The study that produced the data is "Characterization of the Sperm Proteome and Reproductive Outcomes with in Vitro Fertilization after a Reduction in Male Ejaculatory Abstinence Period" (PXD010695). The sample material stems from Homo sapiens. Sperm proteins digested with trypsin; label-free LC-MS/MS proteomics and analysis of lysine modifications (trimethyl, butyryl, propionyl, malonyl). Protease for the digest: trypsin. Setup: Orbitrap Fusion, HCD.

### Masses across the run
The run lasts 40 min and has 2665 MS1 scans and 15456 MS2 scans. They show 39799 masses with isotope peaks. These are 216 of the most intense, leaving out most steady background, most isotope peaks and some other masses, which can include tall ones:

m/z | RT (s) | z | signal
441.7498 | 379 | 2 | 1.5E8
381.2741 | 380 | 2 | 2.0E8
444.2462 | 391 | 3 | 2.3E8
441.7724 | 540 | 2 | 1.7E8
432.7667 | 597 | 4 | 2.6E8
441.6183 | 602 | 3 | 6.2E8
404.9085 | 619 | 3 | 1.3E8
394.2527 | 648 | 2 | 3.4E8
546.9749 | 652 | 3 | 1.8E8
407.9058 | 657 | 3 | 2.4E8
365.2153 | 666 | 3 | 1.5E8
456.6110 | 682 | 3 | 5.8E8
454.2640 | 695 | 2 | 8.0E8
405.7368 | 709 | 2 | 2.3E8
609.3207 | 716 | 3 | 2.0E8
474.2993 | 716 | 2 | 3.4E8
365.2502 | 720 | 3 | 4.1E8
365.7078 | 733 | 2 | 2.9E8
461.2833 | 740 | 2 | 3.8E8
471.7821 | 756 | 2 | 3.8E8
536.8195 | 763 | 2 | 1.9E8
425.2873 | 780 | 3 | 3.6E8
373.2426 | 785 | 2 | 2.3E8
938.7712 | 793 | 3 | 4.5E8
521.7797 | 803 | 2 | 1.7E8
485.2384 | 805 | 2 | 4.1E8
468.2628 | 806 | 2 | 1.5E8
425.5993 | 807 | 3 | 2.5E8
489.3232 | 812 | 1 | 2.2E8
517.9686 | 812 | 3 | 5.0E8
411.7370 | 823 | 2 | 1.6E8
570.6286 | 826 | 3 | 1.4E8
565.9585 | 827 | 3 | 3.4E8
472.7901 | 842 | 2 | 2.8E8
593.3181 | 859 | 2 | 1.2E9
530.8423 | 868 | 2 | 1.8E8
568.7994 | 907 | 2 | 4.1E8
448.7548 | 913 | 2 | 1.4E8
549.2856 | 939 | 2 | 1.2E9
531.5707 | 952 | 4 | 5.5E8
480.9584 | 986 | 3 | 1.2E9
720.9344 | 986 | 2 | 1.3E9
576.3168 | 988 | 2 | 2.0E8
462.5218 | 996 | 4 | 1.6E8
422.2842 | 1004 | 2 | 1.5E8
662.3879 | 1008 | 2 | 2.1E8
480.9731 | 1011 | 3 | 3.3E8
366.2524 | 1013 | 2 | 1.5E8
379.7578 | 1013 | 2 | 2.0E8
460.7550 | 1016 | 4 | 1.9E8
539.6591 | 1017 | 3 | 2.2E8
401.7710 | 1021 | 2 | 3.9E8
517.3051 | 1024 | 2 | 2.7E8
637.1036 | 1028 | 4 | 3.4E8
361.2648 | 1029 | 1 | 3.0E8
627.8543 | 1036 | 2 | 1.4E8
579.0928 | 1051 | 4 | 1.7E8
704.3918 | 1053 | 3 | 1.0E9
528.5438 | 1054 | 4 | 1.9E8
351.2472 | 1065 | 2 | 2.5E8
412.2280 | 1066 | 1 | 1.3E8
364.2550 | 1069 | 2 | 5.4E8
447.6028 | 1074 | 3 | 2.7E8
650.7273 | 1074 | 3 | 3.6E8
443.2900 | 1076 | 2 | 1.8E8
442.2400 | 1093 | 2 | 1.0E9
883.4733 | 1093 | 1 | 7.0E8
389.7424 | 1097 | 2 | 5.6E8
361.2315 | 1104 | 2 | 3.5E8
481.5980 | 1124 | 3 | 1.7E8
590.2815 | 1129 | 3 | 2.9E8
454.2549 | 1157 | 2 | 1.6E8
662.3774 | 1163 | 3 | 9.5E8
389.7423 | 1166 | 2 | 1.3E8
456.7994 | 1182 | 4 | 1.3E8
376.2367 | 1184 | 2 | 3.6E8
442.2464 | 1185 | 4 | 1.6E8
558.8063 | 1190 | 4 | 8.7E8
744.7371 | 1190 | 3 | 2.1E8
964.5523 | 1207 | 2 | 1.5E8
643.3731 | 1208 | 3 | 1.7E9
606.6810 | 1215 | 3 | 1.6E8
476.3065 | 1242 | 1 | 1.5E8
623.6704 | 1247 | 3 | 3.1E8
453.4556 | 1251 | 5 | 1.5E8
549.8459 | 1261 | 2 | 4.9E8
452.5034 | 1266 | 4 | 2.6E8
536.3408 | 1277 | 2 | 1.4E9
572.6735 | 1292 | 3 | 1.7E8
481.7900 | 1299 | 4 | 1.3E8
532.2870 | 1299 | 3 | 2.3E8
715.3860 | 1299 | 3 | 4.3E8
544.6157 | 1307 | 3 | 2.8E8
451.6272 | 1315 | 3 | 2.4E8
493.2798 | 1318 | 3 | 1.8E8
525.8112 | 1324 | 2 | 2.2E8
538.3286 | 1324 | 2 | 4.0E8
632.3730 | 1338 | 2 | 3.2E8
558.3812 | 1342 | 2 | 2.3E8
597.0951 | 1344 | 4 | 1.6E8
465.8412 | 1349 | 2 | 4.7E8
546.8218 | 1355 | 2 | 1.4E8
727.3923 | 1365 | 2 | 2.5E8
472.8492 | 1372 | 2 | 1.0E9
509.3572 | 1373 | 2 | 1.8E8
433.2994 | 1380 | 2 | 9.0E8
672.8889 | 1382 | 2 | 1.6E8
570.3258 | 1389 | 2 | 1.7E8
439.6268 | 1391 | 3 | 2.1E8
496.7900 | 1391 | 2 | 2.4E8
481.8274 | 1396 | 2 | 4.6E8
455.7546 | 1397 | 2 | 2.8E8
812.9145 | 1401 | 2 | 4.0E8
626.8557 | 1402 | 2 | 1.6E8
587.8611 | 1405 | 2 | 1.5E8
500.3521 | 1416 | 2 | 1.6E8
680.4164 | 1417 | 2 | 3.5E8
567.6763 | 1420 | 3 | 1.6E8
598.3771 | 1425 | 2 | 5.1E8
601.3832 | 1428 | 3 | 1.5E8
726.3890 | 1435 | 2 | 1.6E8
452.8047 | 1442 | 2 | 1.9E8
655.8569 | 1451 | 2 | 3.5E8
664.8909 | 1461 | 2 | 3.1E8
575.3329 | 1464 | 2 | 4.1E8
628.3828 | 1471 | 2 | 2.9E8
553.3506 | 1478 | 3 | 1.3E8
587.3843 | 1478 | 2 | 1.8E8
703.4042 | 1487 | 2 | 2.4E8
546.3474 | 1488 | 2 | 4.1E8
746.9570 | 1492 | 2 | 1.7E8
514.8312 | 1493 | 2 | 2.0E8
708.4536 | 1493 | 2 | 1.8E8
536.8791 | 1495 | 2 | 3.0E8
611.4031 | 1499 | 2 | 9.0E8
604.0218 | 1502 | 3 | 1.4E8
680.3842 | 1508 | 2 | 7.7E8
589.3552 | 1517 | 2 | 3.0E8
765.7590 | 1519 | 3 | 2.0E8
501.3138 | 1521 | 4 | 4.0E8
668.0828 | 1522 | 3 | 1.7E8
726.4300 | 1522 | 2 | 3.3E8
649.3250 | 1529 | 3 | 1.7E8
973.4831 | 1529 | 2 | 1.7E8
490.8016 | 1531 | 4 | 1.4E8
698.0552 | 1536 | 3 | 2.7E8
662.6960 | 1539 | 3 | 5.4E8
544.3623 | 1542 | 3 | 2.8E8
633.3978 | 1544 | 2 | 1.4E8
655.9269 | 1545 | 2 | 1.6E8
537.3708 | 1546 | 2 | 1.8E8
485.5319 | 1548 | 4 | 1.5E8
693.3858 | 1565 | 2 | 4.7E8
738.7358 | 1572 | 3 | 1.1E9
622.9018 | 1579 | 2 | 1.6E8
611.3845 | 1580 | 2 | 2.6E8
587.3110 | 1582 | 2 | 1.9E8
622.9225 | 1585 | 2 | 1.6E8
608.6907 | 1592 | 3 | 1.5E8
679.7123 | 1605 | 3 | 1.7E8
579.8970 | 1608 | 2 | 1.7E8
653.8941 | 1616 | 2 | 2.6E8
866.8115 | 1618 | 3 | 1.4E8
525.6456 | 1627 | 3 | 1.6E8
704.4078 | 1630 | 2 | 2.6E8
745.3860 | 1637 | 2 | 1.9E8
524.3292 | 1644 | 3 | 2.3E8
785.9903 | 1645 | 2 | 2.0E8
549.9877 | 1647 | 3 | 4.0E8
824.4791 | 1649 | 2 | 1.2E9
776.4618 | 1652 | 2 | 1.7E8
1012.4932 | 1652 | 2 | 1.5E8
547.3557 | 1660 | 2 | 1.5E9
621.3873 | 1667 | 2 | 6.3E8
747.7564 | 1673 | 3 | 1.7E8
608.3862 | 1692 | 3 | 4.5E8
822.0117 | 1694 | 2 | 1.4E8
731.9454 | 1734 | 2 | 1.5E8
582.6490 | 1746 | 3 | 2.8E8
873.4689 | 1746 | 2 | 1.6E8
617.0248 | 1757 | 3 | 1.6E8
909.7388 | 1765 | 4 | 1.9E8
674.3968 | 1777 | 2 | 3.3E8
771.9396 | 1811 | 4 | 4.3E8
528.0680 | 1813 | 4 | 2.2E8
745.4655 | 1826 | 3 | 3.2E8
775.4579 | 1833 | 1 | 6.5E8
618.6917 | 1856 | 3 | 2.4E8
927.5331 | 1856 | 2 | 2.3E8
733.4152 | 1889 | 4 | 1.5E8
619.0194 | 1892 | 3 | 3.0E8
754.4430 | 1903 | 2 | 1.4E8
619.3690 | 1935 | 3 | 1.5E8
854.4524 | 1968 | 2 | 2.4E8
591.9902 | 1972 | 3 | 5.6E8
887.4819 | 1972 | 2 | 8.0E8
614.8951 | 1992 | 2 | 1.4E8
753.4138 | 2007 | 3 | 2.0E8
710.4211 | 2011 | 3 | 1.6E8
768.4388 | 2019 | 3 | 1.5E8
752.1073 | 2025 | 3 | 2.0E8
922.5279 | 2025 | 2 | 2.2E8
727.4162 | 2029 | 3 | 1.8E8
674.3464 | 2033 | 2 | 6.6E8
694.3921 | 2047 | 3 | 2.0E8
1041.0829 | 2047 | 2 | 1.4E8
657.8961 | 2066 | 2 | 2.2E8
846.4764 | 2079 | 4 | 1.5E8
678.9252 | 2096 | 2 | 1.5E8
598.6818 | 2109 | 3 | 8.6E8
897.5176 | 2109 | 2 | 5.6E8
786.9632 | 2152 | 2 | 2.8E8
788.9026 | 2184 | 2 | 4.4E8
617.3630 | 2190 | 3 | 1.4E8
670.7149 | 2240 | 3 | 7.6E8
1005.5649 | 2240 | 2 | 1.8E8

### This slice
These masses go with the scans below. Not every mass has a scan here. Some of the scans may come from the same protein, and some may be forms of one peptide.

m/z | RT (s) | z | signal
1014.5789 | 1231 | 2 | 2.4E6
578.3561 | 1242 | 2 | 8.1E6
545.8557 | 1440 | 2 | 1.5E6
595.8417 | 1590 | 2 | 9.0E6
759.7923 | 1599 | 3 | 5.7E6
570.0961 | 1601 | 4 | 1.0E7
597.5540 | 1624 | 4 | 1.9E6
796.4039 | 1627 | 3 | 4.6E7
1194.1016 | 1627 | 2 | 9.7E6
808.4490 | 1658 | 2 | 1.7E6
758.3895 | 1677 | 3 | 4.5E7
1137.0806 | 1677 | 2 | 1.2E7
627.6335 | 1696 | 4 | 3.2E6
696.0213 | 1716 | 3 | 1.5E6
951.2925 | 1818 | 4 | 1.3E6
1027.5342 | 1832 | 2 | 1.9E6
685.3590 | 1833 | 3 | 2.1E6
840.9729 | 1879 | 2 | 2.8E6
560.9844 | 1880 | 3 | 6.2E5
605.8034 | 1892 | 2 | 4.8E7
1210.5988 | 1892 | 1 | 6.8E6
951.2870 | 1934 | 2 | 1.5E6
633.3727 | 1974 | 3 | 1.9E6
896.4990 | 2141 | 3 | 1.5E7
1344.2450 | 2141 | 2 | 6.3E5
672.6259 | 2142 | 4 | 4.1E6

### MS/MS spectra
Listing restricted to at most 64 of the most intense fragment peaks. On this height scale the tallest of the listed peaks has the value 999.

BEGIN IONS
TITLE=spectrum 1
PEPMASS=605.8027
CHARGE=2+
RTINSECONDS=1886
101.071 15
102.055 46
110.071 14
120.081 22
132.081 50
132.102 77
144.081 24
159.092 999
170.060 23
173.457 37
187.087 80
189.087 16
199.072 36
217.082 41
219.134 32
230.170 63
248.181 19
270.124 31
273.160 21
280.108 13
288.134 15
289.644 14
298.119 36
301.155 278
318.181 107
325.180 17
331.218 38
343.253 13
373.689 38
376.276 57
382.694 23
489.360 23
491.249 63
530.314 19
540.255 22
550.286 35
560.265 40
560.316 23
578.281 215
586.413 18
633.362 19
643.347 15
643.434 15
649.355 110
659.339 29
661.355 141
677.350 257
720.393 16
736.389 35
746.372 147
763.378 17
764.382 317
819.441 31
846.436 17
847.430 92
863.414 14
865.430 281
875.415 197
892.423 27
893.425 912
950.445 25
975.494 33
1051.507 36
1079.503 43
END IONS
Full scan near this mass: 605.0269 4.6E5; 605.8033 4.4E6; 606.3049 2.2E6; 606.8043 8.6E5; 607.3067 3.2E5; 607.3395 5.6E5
Candidates, best first:
#1 (+229.16)-TC(+57.02)SVSEWI - confident
Labelled peaks: {"imm. W": 159.09, "b6": 893.43, "b5": 764.38, "a6": 865.43, "b4": 677.35, "b3": 578.28, "b6-H2O": 875.42, "b5-H2O": 746.37, "a4": 649.36, "y2": 318.18, "y1": 132.10, "cleaved tag": 230.17, "b2": 491.25, "imm. E": 102.06, "b7": 1079.50, "SE internal": 217.08, "b3-H2O": 560.27, "b1": 331.22, "a7": 1051.51, "SE-H2O internal": 199.07, "a5": 736.39, "a3": 550.29, "b4-H2O": 659.34, "SE-CO internal": 189.09}

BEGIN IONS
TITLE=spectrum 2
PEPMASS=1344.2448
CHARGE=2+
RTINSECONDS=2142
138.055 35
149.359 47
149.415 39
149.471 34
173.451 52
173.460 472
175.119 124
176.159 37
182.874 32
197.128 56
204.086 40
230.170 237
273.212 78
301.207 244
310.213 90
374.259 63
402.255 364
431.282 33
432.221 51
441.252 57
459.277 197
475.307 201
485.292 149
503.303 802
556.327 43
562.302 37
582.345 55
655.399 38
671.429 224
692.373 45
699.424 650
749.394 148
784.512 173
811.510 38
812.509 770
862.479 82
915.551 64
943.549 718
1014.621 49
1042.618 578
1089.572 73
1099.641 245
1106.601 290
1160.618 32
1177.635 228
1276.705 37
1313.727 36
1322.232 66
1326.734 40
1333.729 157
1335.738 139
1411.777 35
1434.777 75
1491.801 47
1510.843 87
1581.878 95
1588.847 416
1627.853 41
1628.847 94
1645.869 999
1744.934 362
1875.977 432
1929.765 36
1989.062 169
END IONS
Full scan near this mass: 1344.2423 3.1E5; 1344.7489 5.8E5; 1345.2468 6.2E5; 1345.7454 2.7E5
Candidates, best first:
#1 (+229.16)-ATTPVIMVGPGTGVAPFIGFIQER - confident
Labelled peaks: {"y16": 1645.87, "b3": 503.30, "b6": 812.51, "b7": 943.55, "b5": 699.42, "b8": 1042.62, "y18": 1875.98, "y15": 1588.85, "b2": 402.26, "y17": 1744.93, "y9": 1106.60, "b9": 1099.64, "b1": 301.21, "cleaved tag": 230.17, "y10": 1177.64, "a5": 671.43, "a3": 475.31, "a6": 784.51, "y19": 1989.06, "y12": 1333.73, "b3-H2O": 485.29, "y6": 749.39, "prec-NH3^2": 1335.74, "y1": 175.12, "b15": 1581.88, "y16-NH3": 1628.85, "PVI internal": 310.21, "b14": 1510.84, "y7": 862.48, "a1": 273.21, "y13": 1434.78, "y9-NH3": 1089.57, "a7": 915.55, "a2": 374.26, "PVIM internal": 441.25, "PV internal": 197.13, "b4-H2O": 582.35, "y3": 432.22, "a8": 1014.62, "y14": 1491.80, "y5": 692.37, "y16-H2O": 1627.85, "y11": 1276.71, "PFIGF internal": 562.30, "b13": 1411.78, "y10-NH3": 1160.62}

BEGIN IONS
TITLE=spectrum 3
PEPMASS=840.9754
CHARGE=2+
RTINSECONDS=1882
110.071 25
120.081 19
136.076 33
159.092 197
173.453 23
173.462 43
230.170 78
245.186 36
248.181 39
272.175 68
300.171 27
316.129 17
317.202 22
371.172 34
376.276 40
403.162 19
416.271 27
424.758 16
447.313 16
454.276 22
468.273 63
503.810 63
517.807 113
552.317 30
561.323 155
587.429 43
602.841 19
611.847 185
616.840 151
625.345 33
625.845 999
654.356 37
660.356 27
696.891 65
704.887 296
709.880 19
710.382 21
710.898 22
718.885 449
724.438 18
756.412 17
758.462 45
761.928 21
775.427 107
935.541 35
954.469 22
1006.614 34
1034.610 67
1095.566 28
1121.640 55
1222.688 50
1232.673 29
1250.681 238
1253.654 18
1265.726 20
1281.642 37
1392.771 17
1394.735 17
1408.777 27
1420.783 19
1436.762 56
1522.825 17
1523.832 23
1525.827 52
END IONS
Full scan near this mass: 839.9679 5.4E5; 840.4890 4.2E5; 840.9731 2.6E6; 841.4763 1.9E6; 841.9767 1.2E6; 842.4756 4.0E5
Candidates, best first:
#1 (+229.16)-K(+229.16)TC(+57.02)SVSEWII - confident
Labelled peaks: {"b7^2": 625.85, "b8^2": 718.89, "b7": 1250.68, "imm. W": 159.09, "b6^2": 561.32, "b7-H2O^2": 616.84, "b5^2": 517.81, "b9^2": 775.43, "cleaved tag": 230.17, "WI-CO internal": 272.18, "b5": 1034.61, "b8": 1436.76, "b6": 1121.64, "a7": 1222.69, "b1": 587.43, "y2": 245.19, "b4": 935.54, "a5": 1006.61, "b6-H2O^2": 552.32, "b7-H2O": 1232.67, "WI internal": 300.17, "b8-H2O^2 isotope": 710.38, "SEW internal": 403.16, "b8-H2O^2": 709.88, "EW internal": 316.13}

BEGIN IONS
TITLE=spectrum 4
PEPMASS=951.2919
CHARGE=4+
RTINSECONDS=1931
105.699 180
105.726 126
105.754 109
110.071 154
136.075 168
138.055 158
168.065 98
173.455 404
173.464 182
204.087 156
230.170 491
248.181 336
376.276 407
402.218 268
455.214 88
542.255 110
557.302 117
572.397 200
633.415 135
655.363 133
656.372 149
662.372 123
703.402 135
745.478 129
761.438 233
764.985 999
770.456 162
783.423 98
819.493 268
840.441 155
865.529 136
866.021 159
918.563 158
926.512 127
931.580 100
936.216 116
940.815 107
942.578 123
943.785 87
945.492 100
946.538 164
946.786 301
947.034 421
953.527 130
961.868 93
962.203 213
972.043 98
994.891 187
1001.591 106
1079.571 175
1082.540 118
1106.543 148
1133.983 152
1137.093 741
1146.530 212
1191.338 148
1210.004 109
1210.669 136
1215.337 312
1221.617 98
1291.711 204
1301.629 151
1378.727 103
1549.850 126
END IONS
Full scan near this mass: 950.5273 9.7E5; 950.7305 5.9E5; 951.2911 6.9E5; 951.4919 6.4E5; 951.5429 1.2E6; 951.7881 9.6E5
Candidates, best first:
#1 (+229.16)-GDGPVQGIINFEQK(+229.16)ESN(+0.98)GPVK(+229.16)VWGSIK(+229.16) as its M+1 isotope - leaning
#2 (+229.16)-GDGPVQGIIN(+0.98)FEQK(+229.16)ESNGPVK(+229.16)VWGSIK(+229.16) as its M+1 isotope - doubtful
Labelled peaks for the first candidate: {"y10^2": 764.99, "b17^2": 1137.09, "cleaved tag": 230.17, "prec-NH3^4 isotope": 947.03, "y1": 376.28, "prec-NH3^4": 946.79, "b2": 402.22, "y5": 819.49, "b21^3 isotope": 962.20, "b22^3": 994.89, "prec-H2O^4": 946.54, "y12^2": 866.02, "y6": 918.56, "b7": 840.44, "y25^3": 1133.98, "b5 isotope": 656.37, "y4": 633.42, "b5": 655.36, "b8": 953.53, "b6": 783.42, "b21^3": 961.87}

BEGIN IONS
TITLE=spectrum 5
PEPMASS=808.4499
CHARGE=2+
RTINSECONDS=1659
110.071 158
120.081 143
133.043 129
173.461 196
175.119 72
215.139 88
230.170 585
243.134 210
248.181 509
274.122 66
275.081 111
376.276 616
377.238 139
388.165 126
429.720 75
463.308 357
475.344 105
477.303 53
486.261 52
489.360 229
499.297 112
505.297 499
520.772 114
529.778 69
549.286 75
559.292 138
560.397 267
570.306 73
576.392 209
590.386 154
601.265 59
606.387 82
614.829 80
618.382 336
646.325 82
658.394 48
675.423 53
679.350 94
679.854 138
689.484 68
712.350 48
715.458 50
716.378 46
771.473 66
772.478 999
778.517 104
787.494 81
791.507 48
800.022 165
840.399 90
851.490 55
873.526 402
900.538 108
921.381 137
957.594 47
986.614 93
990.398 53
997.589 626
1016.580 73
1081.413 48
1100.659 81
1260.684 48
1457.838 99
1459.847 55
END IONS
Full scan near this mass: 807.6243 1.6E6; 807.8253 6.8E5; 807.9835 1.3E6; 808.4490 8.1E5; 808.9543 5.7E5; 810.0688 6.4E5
Candidates, best first:
#1 LEIC(+57.02)NLTPDALK(+229.16) - confident
Labelled peaks: {"y5": 772.48, "y1": 376.28, "cleaved tag": 230.17, "y6": 873.53, "y3": 560.40, "y2": 489.36, "b2": 243.13, "imm. C(cam)": 133.04, "IC(+57.02)N internal": 388.17, "y7": 986.61, "a2": 215.14, "y8": 1100.66, "y4": 675.42, "y9": 1260.68, "y4-NH3": 658.39}

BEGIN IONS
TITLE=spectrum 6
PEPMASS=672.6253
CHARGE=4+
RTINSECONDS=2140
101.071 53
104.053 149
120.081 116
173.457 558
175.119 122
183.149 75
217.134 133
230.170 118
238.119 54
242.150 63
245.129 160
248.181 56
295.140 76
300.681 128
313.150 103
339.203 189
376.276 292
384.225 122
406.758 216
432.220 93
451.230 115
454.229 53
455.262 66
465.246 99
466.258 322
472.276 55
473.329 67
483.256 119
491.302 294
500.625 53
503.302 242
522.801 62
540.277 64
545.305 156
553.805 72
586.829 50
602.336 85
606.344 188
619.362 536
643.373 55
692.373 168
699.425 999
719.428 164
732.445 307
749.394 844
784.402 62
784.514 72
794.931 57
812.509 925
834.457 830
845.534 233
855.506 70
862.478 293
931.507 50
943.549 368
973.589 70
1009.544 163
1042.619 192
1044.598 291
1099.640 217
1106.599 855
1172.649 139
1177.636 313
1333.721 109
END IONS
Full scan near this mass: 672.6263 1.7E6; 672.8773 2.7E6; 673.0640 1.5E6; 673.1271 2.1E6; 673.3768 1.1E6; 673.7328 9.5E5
The same neutral mass as scan 2, in a different charge state and at about the same time. Recurring here: that scan's y1, y3, y5, y6, y7, y9, y10 and y12.
Candidates, best first:
#1 (+229.16)-ATTPVIMVGPGTGVAPFIGFIQER - confident
Labelled peaks: {"b5": 699.43, "b6": 812.51, "y9": 1106.60, "y6": 749.39, "b7": 943.55, "y10": 1177.64, "y7": 862.48, "b3": 503.30, "b9": 1099.64, "b8": 1042.62, "y5": 692.37, "y8": 1009.54, "PF internal": 245.13, "y4": 545.31, "imm. M": 104.05, "PF-CO internal": 217.13, "y1": 175.12, "PGTGVA internal": 483.26, "cleaved tag": 230.17, "imm. F": 120.08, "y12": 1333.72, "GPGT internal": 313.15, "y3": 432.22, "y9^2": 553.81, "a6": 784.51, "IQ internal": 242.15, "y15^2": 794.93, "imm. Q": 101.07}

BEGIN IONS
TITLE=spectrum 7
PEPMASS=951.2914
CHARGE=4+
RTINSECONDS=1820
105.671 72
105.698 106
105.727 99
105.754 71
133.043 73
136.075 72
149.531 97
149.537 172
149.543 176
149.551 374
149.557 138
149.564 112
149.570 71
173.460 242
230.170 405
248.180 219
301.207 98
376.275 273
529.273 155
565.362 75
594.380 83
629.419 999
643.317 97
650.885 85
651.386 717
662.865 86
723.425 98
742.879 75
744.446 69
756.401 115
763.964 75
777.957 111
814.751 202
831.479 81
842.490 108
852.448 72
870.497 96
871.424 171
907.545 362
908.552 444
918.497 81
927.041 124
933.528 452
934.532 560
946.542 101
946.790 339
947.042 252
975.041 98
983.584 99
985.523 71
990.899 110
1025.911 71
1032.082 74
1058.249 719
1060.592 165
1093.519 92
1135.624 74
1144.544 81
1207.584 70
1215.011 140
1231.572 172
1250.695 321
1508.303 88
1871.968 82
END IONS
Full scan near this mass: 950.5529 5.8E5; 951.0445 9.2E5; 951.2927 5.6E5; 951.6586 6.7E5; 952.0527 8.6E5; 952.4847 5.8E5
Candidates, best first:
#1 (+229.16)-AVC(+57.02)VLK(+229.16)GDGPVQGIINFEQK(+229.16)ESN(+0.98)GPVK(+229.16) as its M+1 isotope - fairly confident
Labelled peaks: {"y4": 629.42, "b23^3": 1058.25, "b8^2": 651.39, "cleaved tag": 230.17, "prec-NH3^4": 946.79, "y19^2": 1250.70, "y1": 376.28, "prec-NH3^4 isotope": 947.04, "b14^2": 927.04, "b11^2": 777.96, "b21^3": 990.90, "prec-H2O^4": 946.54, "b15^2": 983.58, "y9^2": 723.43, "b1": 301.21, "y13^2": 975.04, "b13^2": 870.50, "y8-NH3^2": 650.89, "y12^2": 918.50, "y6": 831.48, "b6^2": 565.36, "b16-NH3^2": 1032.08, "imm. C(cam)": 133.04, "y5": 744.45}

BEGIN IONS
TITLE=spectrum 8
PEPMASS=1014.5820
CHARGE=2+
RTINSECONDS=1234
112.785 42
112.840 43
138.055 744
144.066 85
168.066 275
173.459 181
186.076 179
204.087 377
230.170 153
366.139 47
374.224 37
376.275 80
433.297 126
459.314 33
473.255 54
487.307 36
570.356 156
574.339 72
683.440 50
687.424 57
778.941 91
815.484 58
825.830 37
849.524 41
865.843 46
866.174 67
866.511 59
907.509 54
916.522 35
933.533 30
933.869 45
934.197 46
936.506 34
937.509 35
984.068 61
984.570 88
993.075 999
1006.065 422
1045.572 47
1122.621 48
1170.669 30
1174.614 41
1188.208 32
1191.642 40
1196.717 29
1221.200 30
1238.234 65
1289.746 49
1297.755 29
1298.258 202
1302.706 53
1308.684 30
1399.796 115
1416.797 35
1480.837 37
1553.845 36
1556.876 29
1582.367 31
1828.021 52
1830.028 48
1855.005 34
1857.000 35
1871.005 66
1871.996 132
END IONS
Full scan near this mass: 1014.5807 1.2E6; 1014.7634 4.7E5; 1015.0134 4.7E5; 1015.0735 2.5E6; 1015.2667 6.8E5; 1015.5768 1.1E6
Candidates, best first: unidentified

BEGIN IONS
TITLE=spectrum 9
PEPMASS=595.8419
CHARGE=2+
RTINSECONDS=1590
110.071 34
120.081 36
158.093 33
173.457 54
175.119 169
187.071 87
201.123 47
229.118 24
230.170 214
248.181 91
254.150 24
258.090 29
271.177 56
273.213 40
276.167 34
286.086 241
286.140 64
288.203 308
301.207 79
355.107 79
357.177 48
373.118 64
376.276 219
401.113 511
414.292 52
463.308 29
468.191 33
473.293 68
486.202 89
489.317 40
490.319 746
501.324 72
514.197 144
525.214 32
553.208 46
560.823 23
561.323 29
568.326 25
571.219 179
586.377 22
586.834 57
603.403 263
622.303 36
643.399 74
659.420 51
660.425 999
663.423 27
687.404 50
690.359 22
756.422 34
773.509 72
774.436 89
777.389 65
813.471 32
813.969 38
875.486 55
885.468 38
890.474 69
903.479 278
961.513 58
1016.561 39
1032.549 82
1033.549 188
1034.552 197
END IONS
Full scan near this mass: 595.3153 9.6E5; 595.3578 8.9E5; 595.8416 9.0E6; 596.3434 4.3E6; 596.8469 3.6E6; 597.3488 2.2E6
Candidates, best first:
#1 (+229.16)-ALSWSELR - confident
Labelled peaks: {"y2": 288.20, "b6": 903.48, "cleaved tag": 230.17, "y1": 175.12, "b5": 774.44, "b1": 301.21, "b3": 501.32, "y7": 890.47, "y6": 777.39, "prec-H2O^2": 586.83, "y2-NH3": 271.18, "a6": 875.49, "b2": 414.29, "b4": 687.40, "a1": 273.21, "b7": 1016.56, "b6-H2O": 885.47, "b5-H2O": 756.42, "y1-NH3": 158.09, "y5": 690.36}

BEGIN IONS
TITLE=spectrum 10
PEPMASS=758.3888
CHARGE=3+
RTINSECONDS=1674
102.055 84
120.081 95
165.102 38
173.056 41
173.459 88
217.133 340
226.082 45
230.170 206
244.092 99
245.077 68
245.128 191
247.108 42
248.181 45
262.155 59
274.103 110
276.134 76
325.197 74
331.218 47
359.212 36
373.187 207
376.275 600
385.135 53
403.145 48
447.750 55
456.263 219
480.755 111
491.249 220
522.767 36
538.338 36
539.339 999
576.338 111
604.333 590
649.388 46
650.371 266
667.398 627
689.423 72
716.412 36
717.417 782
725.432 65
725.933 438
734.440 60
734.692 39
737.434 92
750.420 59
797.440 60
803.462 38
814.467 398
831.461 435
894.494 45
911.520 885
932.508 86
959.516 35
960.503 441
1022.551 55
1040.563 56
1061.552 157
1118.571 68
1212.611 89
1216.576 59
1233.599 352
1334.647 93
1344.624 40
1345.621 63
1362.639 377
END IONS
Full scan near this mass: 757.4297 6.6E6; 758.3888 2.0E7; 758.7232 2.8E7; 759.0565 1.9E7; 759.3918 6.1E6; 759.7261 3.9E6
Candidates, best first:
#1 (+229.16)-TC(+57.02)LLNETGDEPFQYK(+229.16) - confident
Labelled peaks: {"y2": 539.34, "y5": 911.52, "b4": 717.42, "y3": 667.40, "y1": 376.28, "b3": 604.33, "b6": 960.50, "b5": 831.46, "y4": 814.47, "b10": 1362.64, "b9": 1233.60, "PF-CO internal": 217.13, "y3-NH3": 650.37, "b2": 491.25, "y5^2": 456.26, "PFQ internal": 373.19, "cleaved tag": 230.17, "PF internal": 245.13, "b7": 1061.55, "a3": 576.34, "TGD internal": 274.10, "NE internal": 244.09, "imm. F": 120.08, "a10": 1334.65, "y8": 1212.61, "a6": 932.51, "imm. E": 102.06, "FQ internal": 276.13, "a4": 689.42, "b8": 1118.57, "DE internal": 245.08, "b10-NH3": 1345.62, "y4-NH3": 797.44, "b9-NH3": 1216.58, "y6": 1040.56, "y6-H2O": 1022.55, "y5-NH3^2": 447.75, "ETGD internal": 403.15, "b1": 331.22, "y3-H2O": 649.39, "NE-H2O internal": 226.08, "y5-NH3": 894.49, "GD internal": 173.06, "b10-H2O": 1344.62, "a5": 803.46}

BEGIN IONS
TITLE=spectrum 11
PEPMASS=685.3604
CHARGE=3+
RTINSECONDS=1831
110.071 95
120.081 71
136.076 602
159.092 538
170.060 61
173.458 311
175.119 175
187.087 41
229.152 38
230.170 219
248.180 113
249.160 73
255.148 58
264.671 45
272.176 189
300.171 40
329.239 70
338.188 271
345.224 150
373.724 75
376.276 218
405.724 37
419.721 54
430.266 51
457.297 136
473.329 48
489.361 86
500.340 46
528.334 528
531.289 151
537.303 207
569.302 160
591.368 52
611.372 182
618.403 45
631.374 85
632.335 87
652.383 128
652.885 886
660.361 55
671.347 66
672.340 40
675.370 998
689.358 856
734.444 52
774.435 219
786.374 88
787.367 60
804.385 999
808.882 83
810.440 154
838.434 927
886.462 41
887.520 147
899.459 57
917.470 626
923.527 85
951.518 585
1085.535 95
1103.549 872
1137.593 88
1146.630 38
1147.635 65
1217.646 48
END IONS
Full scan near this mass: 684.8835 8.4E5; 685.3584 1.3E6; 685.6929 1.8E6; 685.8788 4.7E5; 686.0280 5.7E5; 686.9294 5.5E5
Candidates, best first:
#1 (+229.16)-VQAM(+15.99)YIWIDGTGEGLR - confident
Labelled peaks: {"y8": 804.39, "b4": 675.37, "b5": 838.43, "y10": 1103.55, "y7": 689.36, "y9": 917.47, "imm. Y": 136.08, "b6": 951.52, "imm. W": 159.09, "b3": 528.33, "cleaved tag": 230.17, "b5-CH4SO": 774.44, "IW-CO internal": 272.18, "b4-CH4SO": 611.37, "y1": 175.12, "a5": 810.44, "y5": 531.29, "y3": 345.22, "b6-CH4SO": 887.52, "b2": 457.30, "y10-H2O": 1085.54, "y8-H2O": 786.37, "b7": 1137.59, "y6": 632.34, "a6": 923.53, "b1": 329.24, "y7-H2O": 671.35, "y9-H2O": 899.46, "a3": 500.34, "IW internal": 300.17}

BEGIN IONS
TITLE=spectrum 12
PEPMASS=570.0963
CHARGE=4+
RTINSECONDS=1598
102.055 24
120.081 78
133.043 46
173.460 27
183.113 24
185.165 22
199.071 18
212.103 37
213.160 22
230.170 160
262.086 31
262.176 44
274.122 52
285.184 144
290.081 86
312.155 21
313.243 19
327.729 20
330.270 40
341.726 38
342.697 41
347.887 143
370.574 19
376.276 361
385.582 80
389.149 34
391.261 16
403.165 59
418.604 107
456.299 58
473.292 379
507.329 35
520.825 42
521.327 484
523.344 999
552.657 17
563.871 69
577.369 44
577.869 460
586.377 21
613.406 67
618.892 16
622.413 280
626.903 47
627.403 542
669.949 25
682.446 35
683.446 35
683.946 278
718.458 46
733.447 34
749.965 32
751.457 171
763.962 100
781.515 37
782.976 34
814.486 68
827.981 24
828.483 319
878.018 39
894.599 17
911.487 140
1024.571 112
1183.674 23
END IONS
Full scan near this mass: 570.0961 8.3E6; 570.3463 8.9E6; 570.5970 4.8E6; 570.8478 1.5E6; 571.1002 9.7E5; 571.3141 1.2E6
Candidates, best first:
#1 K(+229.16)DPNK(+229.16)LVLC(+57.02)EVFK(+229.16) - tentative
#2 (+229.16)-KDPNK(+229.16)LVLC(+57.02)EVFK(+229.16) - tentative
Labelled peaks for the first candidate: {"y2": 523.34, "b7^2": 627.40, "b5^2": 521.33, "b6^2": 577.87, "b2": 473.29, "y1": 376.28, "b10^2": 828.48, "y3": 622.41, "b8^2": 683.95, "y4": 751.46, "cleaved tag": 230.17, "b5^3": 347.89, "y5": 911.49, "y6": 1024.57, "b7^3": 418.60, "b9^2": 763.96, "C(+57.02)E internal": 290.08, "b6^3": 385.58, "imm. F": 120.08, "LC(+57.02)E internal": 403.17, "b8^3": 456.30, "LC(+57.02) internal": 274.12, "imm. C(cam)": 133.04, "y2^2": 262.18, "b4^2": 342.70, "a1": 330.27, "b11^2": 878.02, "PNK(+229.16)LV internal": 781.52, "PN internal": 212.10, "PNK(+229.16)L internal": 682.45, "y4-H2O": 733.45, "C(+57.02)EV internal": 389.15, "C(+57.02)E-CO internal": 262.09, "imm. E": 102.06, "LV-CO internal": 185.17, "LV internal": 213.16, "b10^3": 552.66, "PNK(+229.16)LVL internal": 894.60, "b7-NH3^2": 618.89}

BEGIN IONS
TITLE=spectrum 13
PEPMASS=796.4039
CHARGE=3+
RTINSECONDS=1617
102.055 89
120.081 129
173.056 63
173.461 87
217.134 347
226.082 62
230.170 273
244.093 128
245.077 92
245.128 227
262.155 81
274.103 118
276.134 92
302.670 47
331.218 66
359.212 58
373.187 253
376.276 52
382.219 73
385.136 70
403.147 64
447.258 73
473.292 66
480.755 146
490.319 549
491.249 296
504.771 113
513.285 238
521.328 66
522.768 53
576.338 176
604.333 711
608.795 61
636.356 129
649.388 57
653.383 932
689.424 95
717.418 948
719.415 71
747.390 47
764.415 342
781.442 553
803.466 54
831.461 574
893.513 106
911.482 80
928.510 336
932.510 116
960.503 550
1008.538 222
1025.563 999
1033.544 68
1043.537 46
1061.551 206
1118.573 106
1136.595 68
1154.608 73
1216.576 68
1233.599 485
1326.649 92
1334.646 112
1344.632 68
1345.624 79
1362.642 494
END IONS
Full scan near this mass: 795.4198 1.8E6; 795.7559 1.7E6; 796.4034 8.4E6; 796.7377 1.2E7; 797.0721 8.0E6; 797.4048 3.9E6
Relative to scan 10, the neutral mass is about 114.05 Da heavier. Shared peaks include scan 10's b3, b4, b5, b6, b7, b8, b9 and b10. Shifted by that mass: scan 10's y1 to 490.32 (y2 here), y2 to 653.38 (y3 here), y3 to 781.44 (y4 here), y4 to 928.51 (y5 here), y5 to 1025.56 (y6 here).
Candidates, best first:
#1 (+229.16)-TC(+57.02)LLNETGDEPFQYK(+229.16)N - confident
Labelled peaks: {"y6": 1025.56, "b4": 717.42, "y3": 653.38, "b3": 604.33, "b5": 831.46, "y4": 781.44, "b6": 960.50, "y2": 490.32, "b10": 1362.64, "b9": 1233.60, "PF-CO internal": 217.13, "y4-NH3": 764.42, "y5": 928.51, "b2": 491.25, "cleaved tag": 230.17, "PFQ internal": 373.19, "y6^2": 513.29, "PF internal": 245.13, "y6-NH3": 1008.54, "b7": 1061.55, "a3": 576.34, "imm. F": 120.08, "y3-NH3": 636.36, "NE internal": 244.09, "TGD internal": 274.10, "a6": 932.51, "y6-NH3^2": 504.77, "a10": 1334.65, "PFQYK(+229.16) internal": 893.51, "b8": 1118.57, "a4": 689.42, "y9": 1326.65, "DE internal": 245.08, "FQ internal": 276.13, "imm. E": 102.06, "y5-NH3": 911.48, "b10-NH3": 1345.62, "y7": 1154.61, "y7-H2O": 1136.60, "b10-H2O": 1344.63, "b9-NH3": 1216.58, "y2-NH3": 473.29, "b1": 331.22, "YK(+229.16) internal": 521.33, "ETGD internal": 403.15, "GD internal": 173.06, "NE-H2O internal": 226.08, "QYK(+229.16) internal": 649.39, "a5": 803.47, "b7-H2O": 1043.54}

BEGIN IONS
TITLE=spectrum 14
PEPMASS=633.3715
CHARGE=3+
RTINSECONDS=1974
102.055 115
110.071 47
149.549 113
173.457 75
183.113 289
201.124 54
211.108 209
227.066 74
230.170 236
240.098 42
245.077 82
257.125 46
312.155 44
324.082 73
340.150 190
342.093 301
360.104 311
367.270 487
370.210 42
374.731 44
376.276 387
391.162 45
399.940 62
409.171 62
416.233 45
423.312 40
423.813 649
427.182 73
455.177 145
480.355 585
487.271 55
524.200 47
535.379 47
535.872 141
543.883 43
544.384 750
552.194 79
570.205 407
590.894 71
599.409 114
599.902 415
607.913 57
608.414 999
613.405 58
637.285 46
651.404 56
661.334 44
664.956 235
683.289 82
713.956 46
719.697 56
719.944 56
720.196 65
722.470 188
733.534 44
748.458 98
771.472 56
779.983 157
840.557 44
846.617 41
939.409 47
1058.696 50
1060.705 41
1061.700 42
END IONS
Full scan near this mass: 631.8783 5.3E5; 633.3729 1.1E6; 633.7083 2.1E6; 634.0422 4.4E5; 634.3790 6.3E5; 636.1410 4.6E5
Candidates, best first: no confident match

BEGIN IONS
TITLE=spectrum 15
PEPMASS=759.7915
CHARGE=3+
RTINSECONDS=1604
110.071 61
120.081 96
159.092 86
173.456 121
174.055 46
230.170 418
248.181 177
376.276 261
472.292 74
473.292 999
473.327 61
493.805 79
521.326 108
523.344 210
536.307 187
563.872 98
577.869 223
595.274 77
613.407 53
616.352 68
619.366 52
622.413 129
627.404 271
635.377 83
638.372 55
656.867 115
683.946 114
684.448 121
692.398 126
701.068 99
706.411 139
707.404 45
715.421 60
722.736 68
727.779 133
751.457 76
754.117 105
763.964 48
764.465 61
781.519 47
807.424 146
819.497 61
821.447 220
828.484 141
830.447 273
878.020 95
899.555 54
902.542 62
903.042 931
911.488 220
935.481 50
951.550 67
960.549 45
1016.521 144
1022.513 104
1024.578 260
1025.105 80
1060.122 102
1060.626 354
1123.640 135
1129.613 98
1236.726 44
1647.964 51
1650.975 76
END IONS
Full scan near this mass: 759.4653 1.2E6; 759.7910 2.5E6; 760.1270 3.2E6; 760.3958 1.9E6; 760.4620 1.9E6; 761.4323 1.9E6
Candidates, best first:
#1 K(+229.16)DPNK(+229.16)LVLC(+57.02)EVFK(+229.16) - fairly confident
#2 (+229.16)-KDPNK(+229.16)LVLC(+57.02)EVFK(+229.16) - doubtful
Labelled peaks for the first candidate: {"b2": 473.29, "y11^2": 903.04, "cleaved tag": 230.17, "b7^2": 627.40, "y1": 376.28, "y6": 1024.58, "b6^2": 577.87, "y5": 911.49, "y2": 523.34, "b10^2": 828.48, "y7": 1123.64, "y3": 622.41, "b8^2 isotope": 684.45, "b8^2": 683.95, "b5^2": 521.33, "prec-NH3^3": 754.12, "imm. F": 120.08, "b11^2": 878.02, "y4": 751.46, "b12^2": 951.55, "b9^2 isotope": 764.47, "b9^2": 763.96, "PNK(+229.16)LV internal": 781.52, "y12^2": 960.55, "y8": 1236.73}

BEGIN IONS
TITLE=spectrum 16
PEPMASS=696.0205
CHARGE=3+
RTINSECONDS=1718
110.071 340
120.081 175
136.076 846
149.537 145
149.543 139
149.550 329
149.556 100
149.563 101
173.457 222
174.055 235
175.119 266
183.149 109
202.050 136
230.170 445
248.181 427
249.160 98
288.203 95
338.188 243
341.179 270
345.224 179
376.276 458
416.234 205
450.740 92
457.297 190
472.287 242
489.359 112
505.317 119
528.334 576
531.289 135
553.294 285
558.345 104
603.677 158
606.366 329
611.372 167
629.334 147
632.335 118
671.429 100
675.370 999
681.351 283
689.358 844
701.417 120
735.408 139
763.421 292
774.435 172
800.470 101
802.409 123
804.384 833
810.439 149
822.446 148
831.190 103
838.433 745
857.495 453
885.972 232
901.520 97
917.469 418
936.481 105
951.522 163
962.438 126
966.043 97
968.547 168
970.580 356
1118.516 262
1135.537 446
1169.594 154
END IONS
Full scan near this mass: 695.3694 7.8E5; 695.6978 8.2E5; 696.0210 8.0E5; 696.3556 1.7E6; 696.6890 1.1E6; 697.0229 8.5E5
Relative to scan 11, the neutral mass is about 31.98 Da heavier. Recurring here: scan 11's b6, y1, y3, y5, y6, y7, y8 and y9. Shifted by that mass: scan 11's b7 to 1169.59, y10 to 1135.54.
Candidates, best first:
#1 (+229.16)-VQAM(+15.99)YIW(+31.99)IDGTGEGLR - fairly confident
Labelled peaks: {"b4": 675.37, "imm. Y": 136.08, "y7": 689.36, "y8": 804.38, "b5": 838.43, "b3": 528.33, "y10": 1135.54, "cleaved tag": 230.17, "y9": 917.47, "y1": 175.12, "y10-NH3": 1118.52, "b2": 457.30, "y3": 345.22, "b5-CH4SO": 774.44, "b4-CH4SO": 611.37, "b6": 951.52, "b7": 1169.59, "a5": 810.44, "y5": 531.29, "y6": 632.34, "y2": 288.20}

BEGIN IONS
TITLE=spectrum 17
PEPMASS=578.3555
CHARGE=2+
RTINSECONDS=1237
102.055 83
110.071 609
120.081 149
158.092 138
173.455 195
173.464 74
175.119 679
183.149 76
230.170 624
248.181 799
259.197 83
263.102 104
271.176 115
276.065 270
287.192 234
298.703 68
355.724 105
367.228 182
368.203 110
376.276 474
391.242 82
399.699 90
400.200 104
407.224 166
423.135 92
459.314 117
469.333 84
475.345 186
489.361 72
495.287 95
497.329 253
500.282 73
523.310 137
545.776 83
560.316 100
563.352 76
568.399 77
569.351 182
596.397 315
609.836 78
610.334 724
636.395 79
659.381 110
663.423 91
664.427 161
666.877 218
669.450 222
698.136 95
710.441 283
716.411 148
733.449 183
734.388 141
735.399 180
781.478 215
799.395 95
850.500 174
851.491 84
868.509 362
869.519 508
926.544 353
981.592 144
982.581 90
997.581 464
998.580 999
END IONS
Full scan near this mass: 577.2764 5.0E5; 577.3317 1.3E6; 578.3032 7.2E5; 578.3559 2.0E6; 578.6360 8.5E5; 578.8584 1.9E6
Candidates, best first:
#1 (+229.16)-GPLVNASLR - confident
Labelled peaks: {"y1": 175.12, "cleaved tag": 230.17, "y8": 869.52, "b7": 868.51, "b4": 596.40, "b5": 710.44, "b3": 497.33, "b1": 287.19, "b6": 781.48, "prec-H2O^2": 569.35, "b7-H2O": 850.50, "b8": 981.59, "y1-NH3": 158.09, "y2-NH3": 271.18, "y6": 659.38, "y5": 560.32, "a3": 469.33, "a1": 259.20, "a4": 568.40}

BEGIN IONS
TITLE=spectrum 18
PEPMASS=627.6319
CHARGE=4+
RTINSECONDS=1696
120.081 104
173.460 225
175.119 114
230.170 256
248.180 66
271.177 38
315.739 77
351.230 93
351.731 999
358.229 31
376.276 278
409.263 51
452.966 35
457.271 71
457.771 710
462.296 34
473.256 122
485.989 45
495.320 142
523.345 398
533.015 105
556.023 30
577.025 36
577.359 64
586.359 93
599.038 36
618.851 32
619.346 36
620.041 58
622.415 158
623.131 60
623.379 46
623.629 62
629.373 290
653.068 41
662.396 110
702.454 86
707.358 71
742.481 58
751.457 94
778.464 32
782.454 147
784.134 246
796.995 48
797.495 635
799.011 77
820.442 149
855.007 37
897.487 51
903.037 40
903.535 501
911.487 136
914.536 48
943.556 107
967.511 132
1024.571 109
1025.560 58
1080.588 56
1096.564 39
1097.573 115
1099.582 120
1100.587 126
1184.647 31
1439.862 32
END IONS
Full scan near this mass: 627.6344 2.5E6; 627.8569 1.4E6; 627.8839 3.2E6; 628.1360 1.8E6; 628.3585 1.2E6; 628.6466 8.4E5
Against scan 15, this peptide measures about 230.15 Da heavier. Shared peaks include that scan's y1, y2, y3, y4, y5 and y6. Moved by the same mass, divided by the ion's charge: that scan's b7^2 to 742.48, b10^2 to 943.56.
Candidates, best first:
#1 (+229.16)-K(+229.16)DPN(+0.98)K(+229.16)LVLC(+57.02)EVFK(+229.16) - confident
Labelled peaks: {"b2^2": 351.73, "b4^2": 457.77, "y9^2": 797.50, "y11^2": 903.54, "y2": 523.35, "b10^3": 629.37, "y1": 376.28, "cleaved tag": 230.17, "y3": 622.42, "b7^3": 495.32, "y5": 911.49, "b11^3": 662.40, "y6": 1024.57, "b10^2": 943.56, "b8^3": 533.02, "imm. F": 120.08, "y4": 751.46, "b9^3": 586.36, "b2": 702.45, "prec-NH3^4 isotope": 623.63, "prec-H2O^4": 623.13, "b7^2": 742.48, "b4": 914.54, "prec-NH3^4": 623.38, "y10^2": 855.01, "b6^3": 462.30}

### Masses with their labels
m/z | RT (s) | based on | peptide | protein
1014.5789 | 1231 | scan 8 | not assigned | -
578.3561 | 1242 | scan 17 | (+229.16)-GPLVNASLR | PRMT5
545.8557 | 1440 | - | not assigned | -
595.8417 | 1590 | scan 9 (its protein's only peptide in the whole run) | (+229.16)-ALSWSELR | IQCN (rests on one peptide)
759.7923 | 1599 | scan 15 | K(+229.16)DPNK(+229.16)LVLC(+57.02)EVFK(+229.16) (site uncertain) | GLUL
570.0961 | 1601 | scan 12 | K(+229.16)DPNK(+229.16)LVLC(+57.02)EVFK(+229.16) (site uncertain) | GLUL
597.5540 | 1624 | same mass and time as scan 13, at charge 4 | (+229.16)-TC(+57.02)LLNETGDEPFQYK(+229.16)N | GLUL
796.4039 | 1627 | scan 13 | (+229.16)-TC(+57.02)LLNETGDEPFQYK(+229.16)N | GLUL
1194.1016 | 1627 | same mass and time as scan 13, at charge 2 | (+229.16)-TC(+57.02)LLNETGDEPFQYK(+229.16)N | GLUL
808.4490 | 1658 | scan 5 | LEIC(+57.02)NLTPDALK(+229.16) | CAPN1
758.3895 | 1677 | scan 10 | (+229.16)-TC(+57.02)LLNETGDEPFQYK(+229.16) | GLUL
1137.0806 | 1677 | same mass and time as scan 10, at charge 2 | (+229.16)-TC(+57.02)LLNETGDEPFQYK(+229.16) | GLUL
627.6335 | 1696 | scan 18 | (+229.16)-K(+229.16)DPN(+0.98)K(+229.16)LVLC(+57.02)EVFK(+229.16) | GLUL
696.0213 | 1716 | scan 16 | (+229.16)-VQAM(+15.99)YIW(+31.99)IDGTGEGLR | GLUL
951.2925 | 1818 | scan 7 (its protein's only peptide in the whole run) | (+229.16)-AVC(+57.02)VLK(+229.16)GDGPVQGIINFEQK(+229.16)ESN(+0.98)GPVK(+229.16) as its M+1 isotope | SOD1 (rests on one peptide)
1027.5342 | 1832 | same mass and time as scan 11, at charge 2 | (+229.16)-VQAM(+15.99)YIWIDGTGEGLR | GLUL
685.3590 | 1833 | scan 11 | (+229.16)-VQAM(+15.99)YIWIDGTGEGLR | GLUL
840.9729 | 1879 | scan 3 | (+229.16)-K(+229.16)TC(+57.02)SVSEWII | MSMB
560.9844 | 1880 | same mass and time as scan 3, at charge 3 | (+229.16)-K(+229.16)TC(+57.02)SVSEWII | MSMB
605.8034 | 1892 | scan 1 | (+229.16)-TC(+57.02)SVSEWI | MSMB
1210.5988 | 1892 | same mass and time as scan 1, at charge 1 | (+229.16)-TC(+57.02)SVSEWI | MSMB
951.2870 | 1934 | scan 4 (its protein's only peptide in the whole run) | (+229.16)-GDGPVQGIINFEQK(+229.16)ESN(+0.98)GPVK(+229.16)VWGSIK(+229.16) as its M+1 isotope (uncertain) | SOD1 (rests on one peptide)
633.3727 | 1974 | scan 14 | not assigned | -
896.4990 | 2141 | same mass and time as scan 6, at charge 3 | (+229.16)-ATTPVIMVGPGTGVAPFIGFIQER | POR
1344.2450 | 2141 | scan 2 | (+229.16)-ATTPVIMVGPGTGVAPFIGFIQER | POR
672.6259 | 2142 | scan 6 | (+229.16)-ATTPVIMVGPGTGVAPFIGFIQER | POR

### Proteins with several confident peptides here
- Scans 1 and 3: 2 peptides of Beta-microseminoprotein (MSMB, P08118). These scans cover residues 105-114 of its 114 residues.
- Scans 4 and 7: 2 peptides of Superoxide dismutase [Cu-Zn] (SOD1, P00441). These scans cover residues 5-37 of its 154 residues.
- Scans 10, 11, 12, 13, 15, 16 and 18: 4 peptides of Glutamine synthetase (GLUL, P15104). These scans cover residues 26-41, 91-103 and 358-373 of its 373 residues.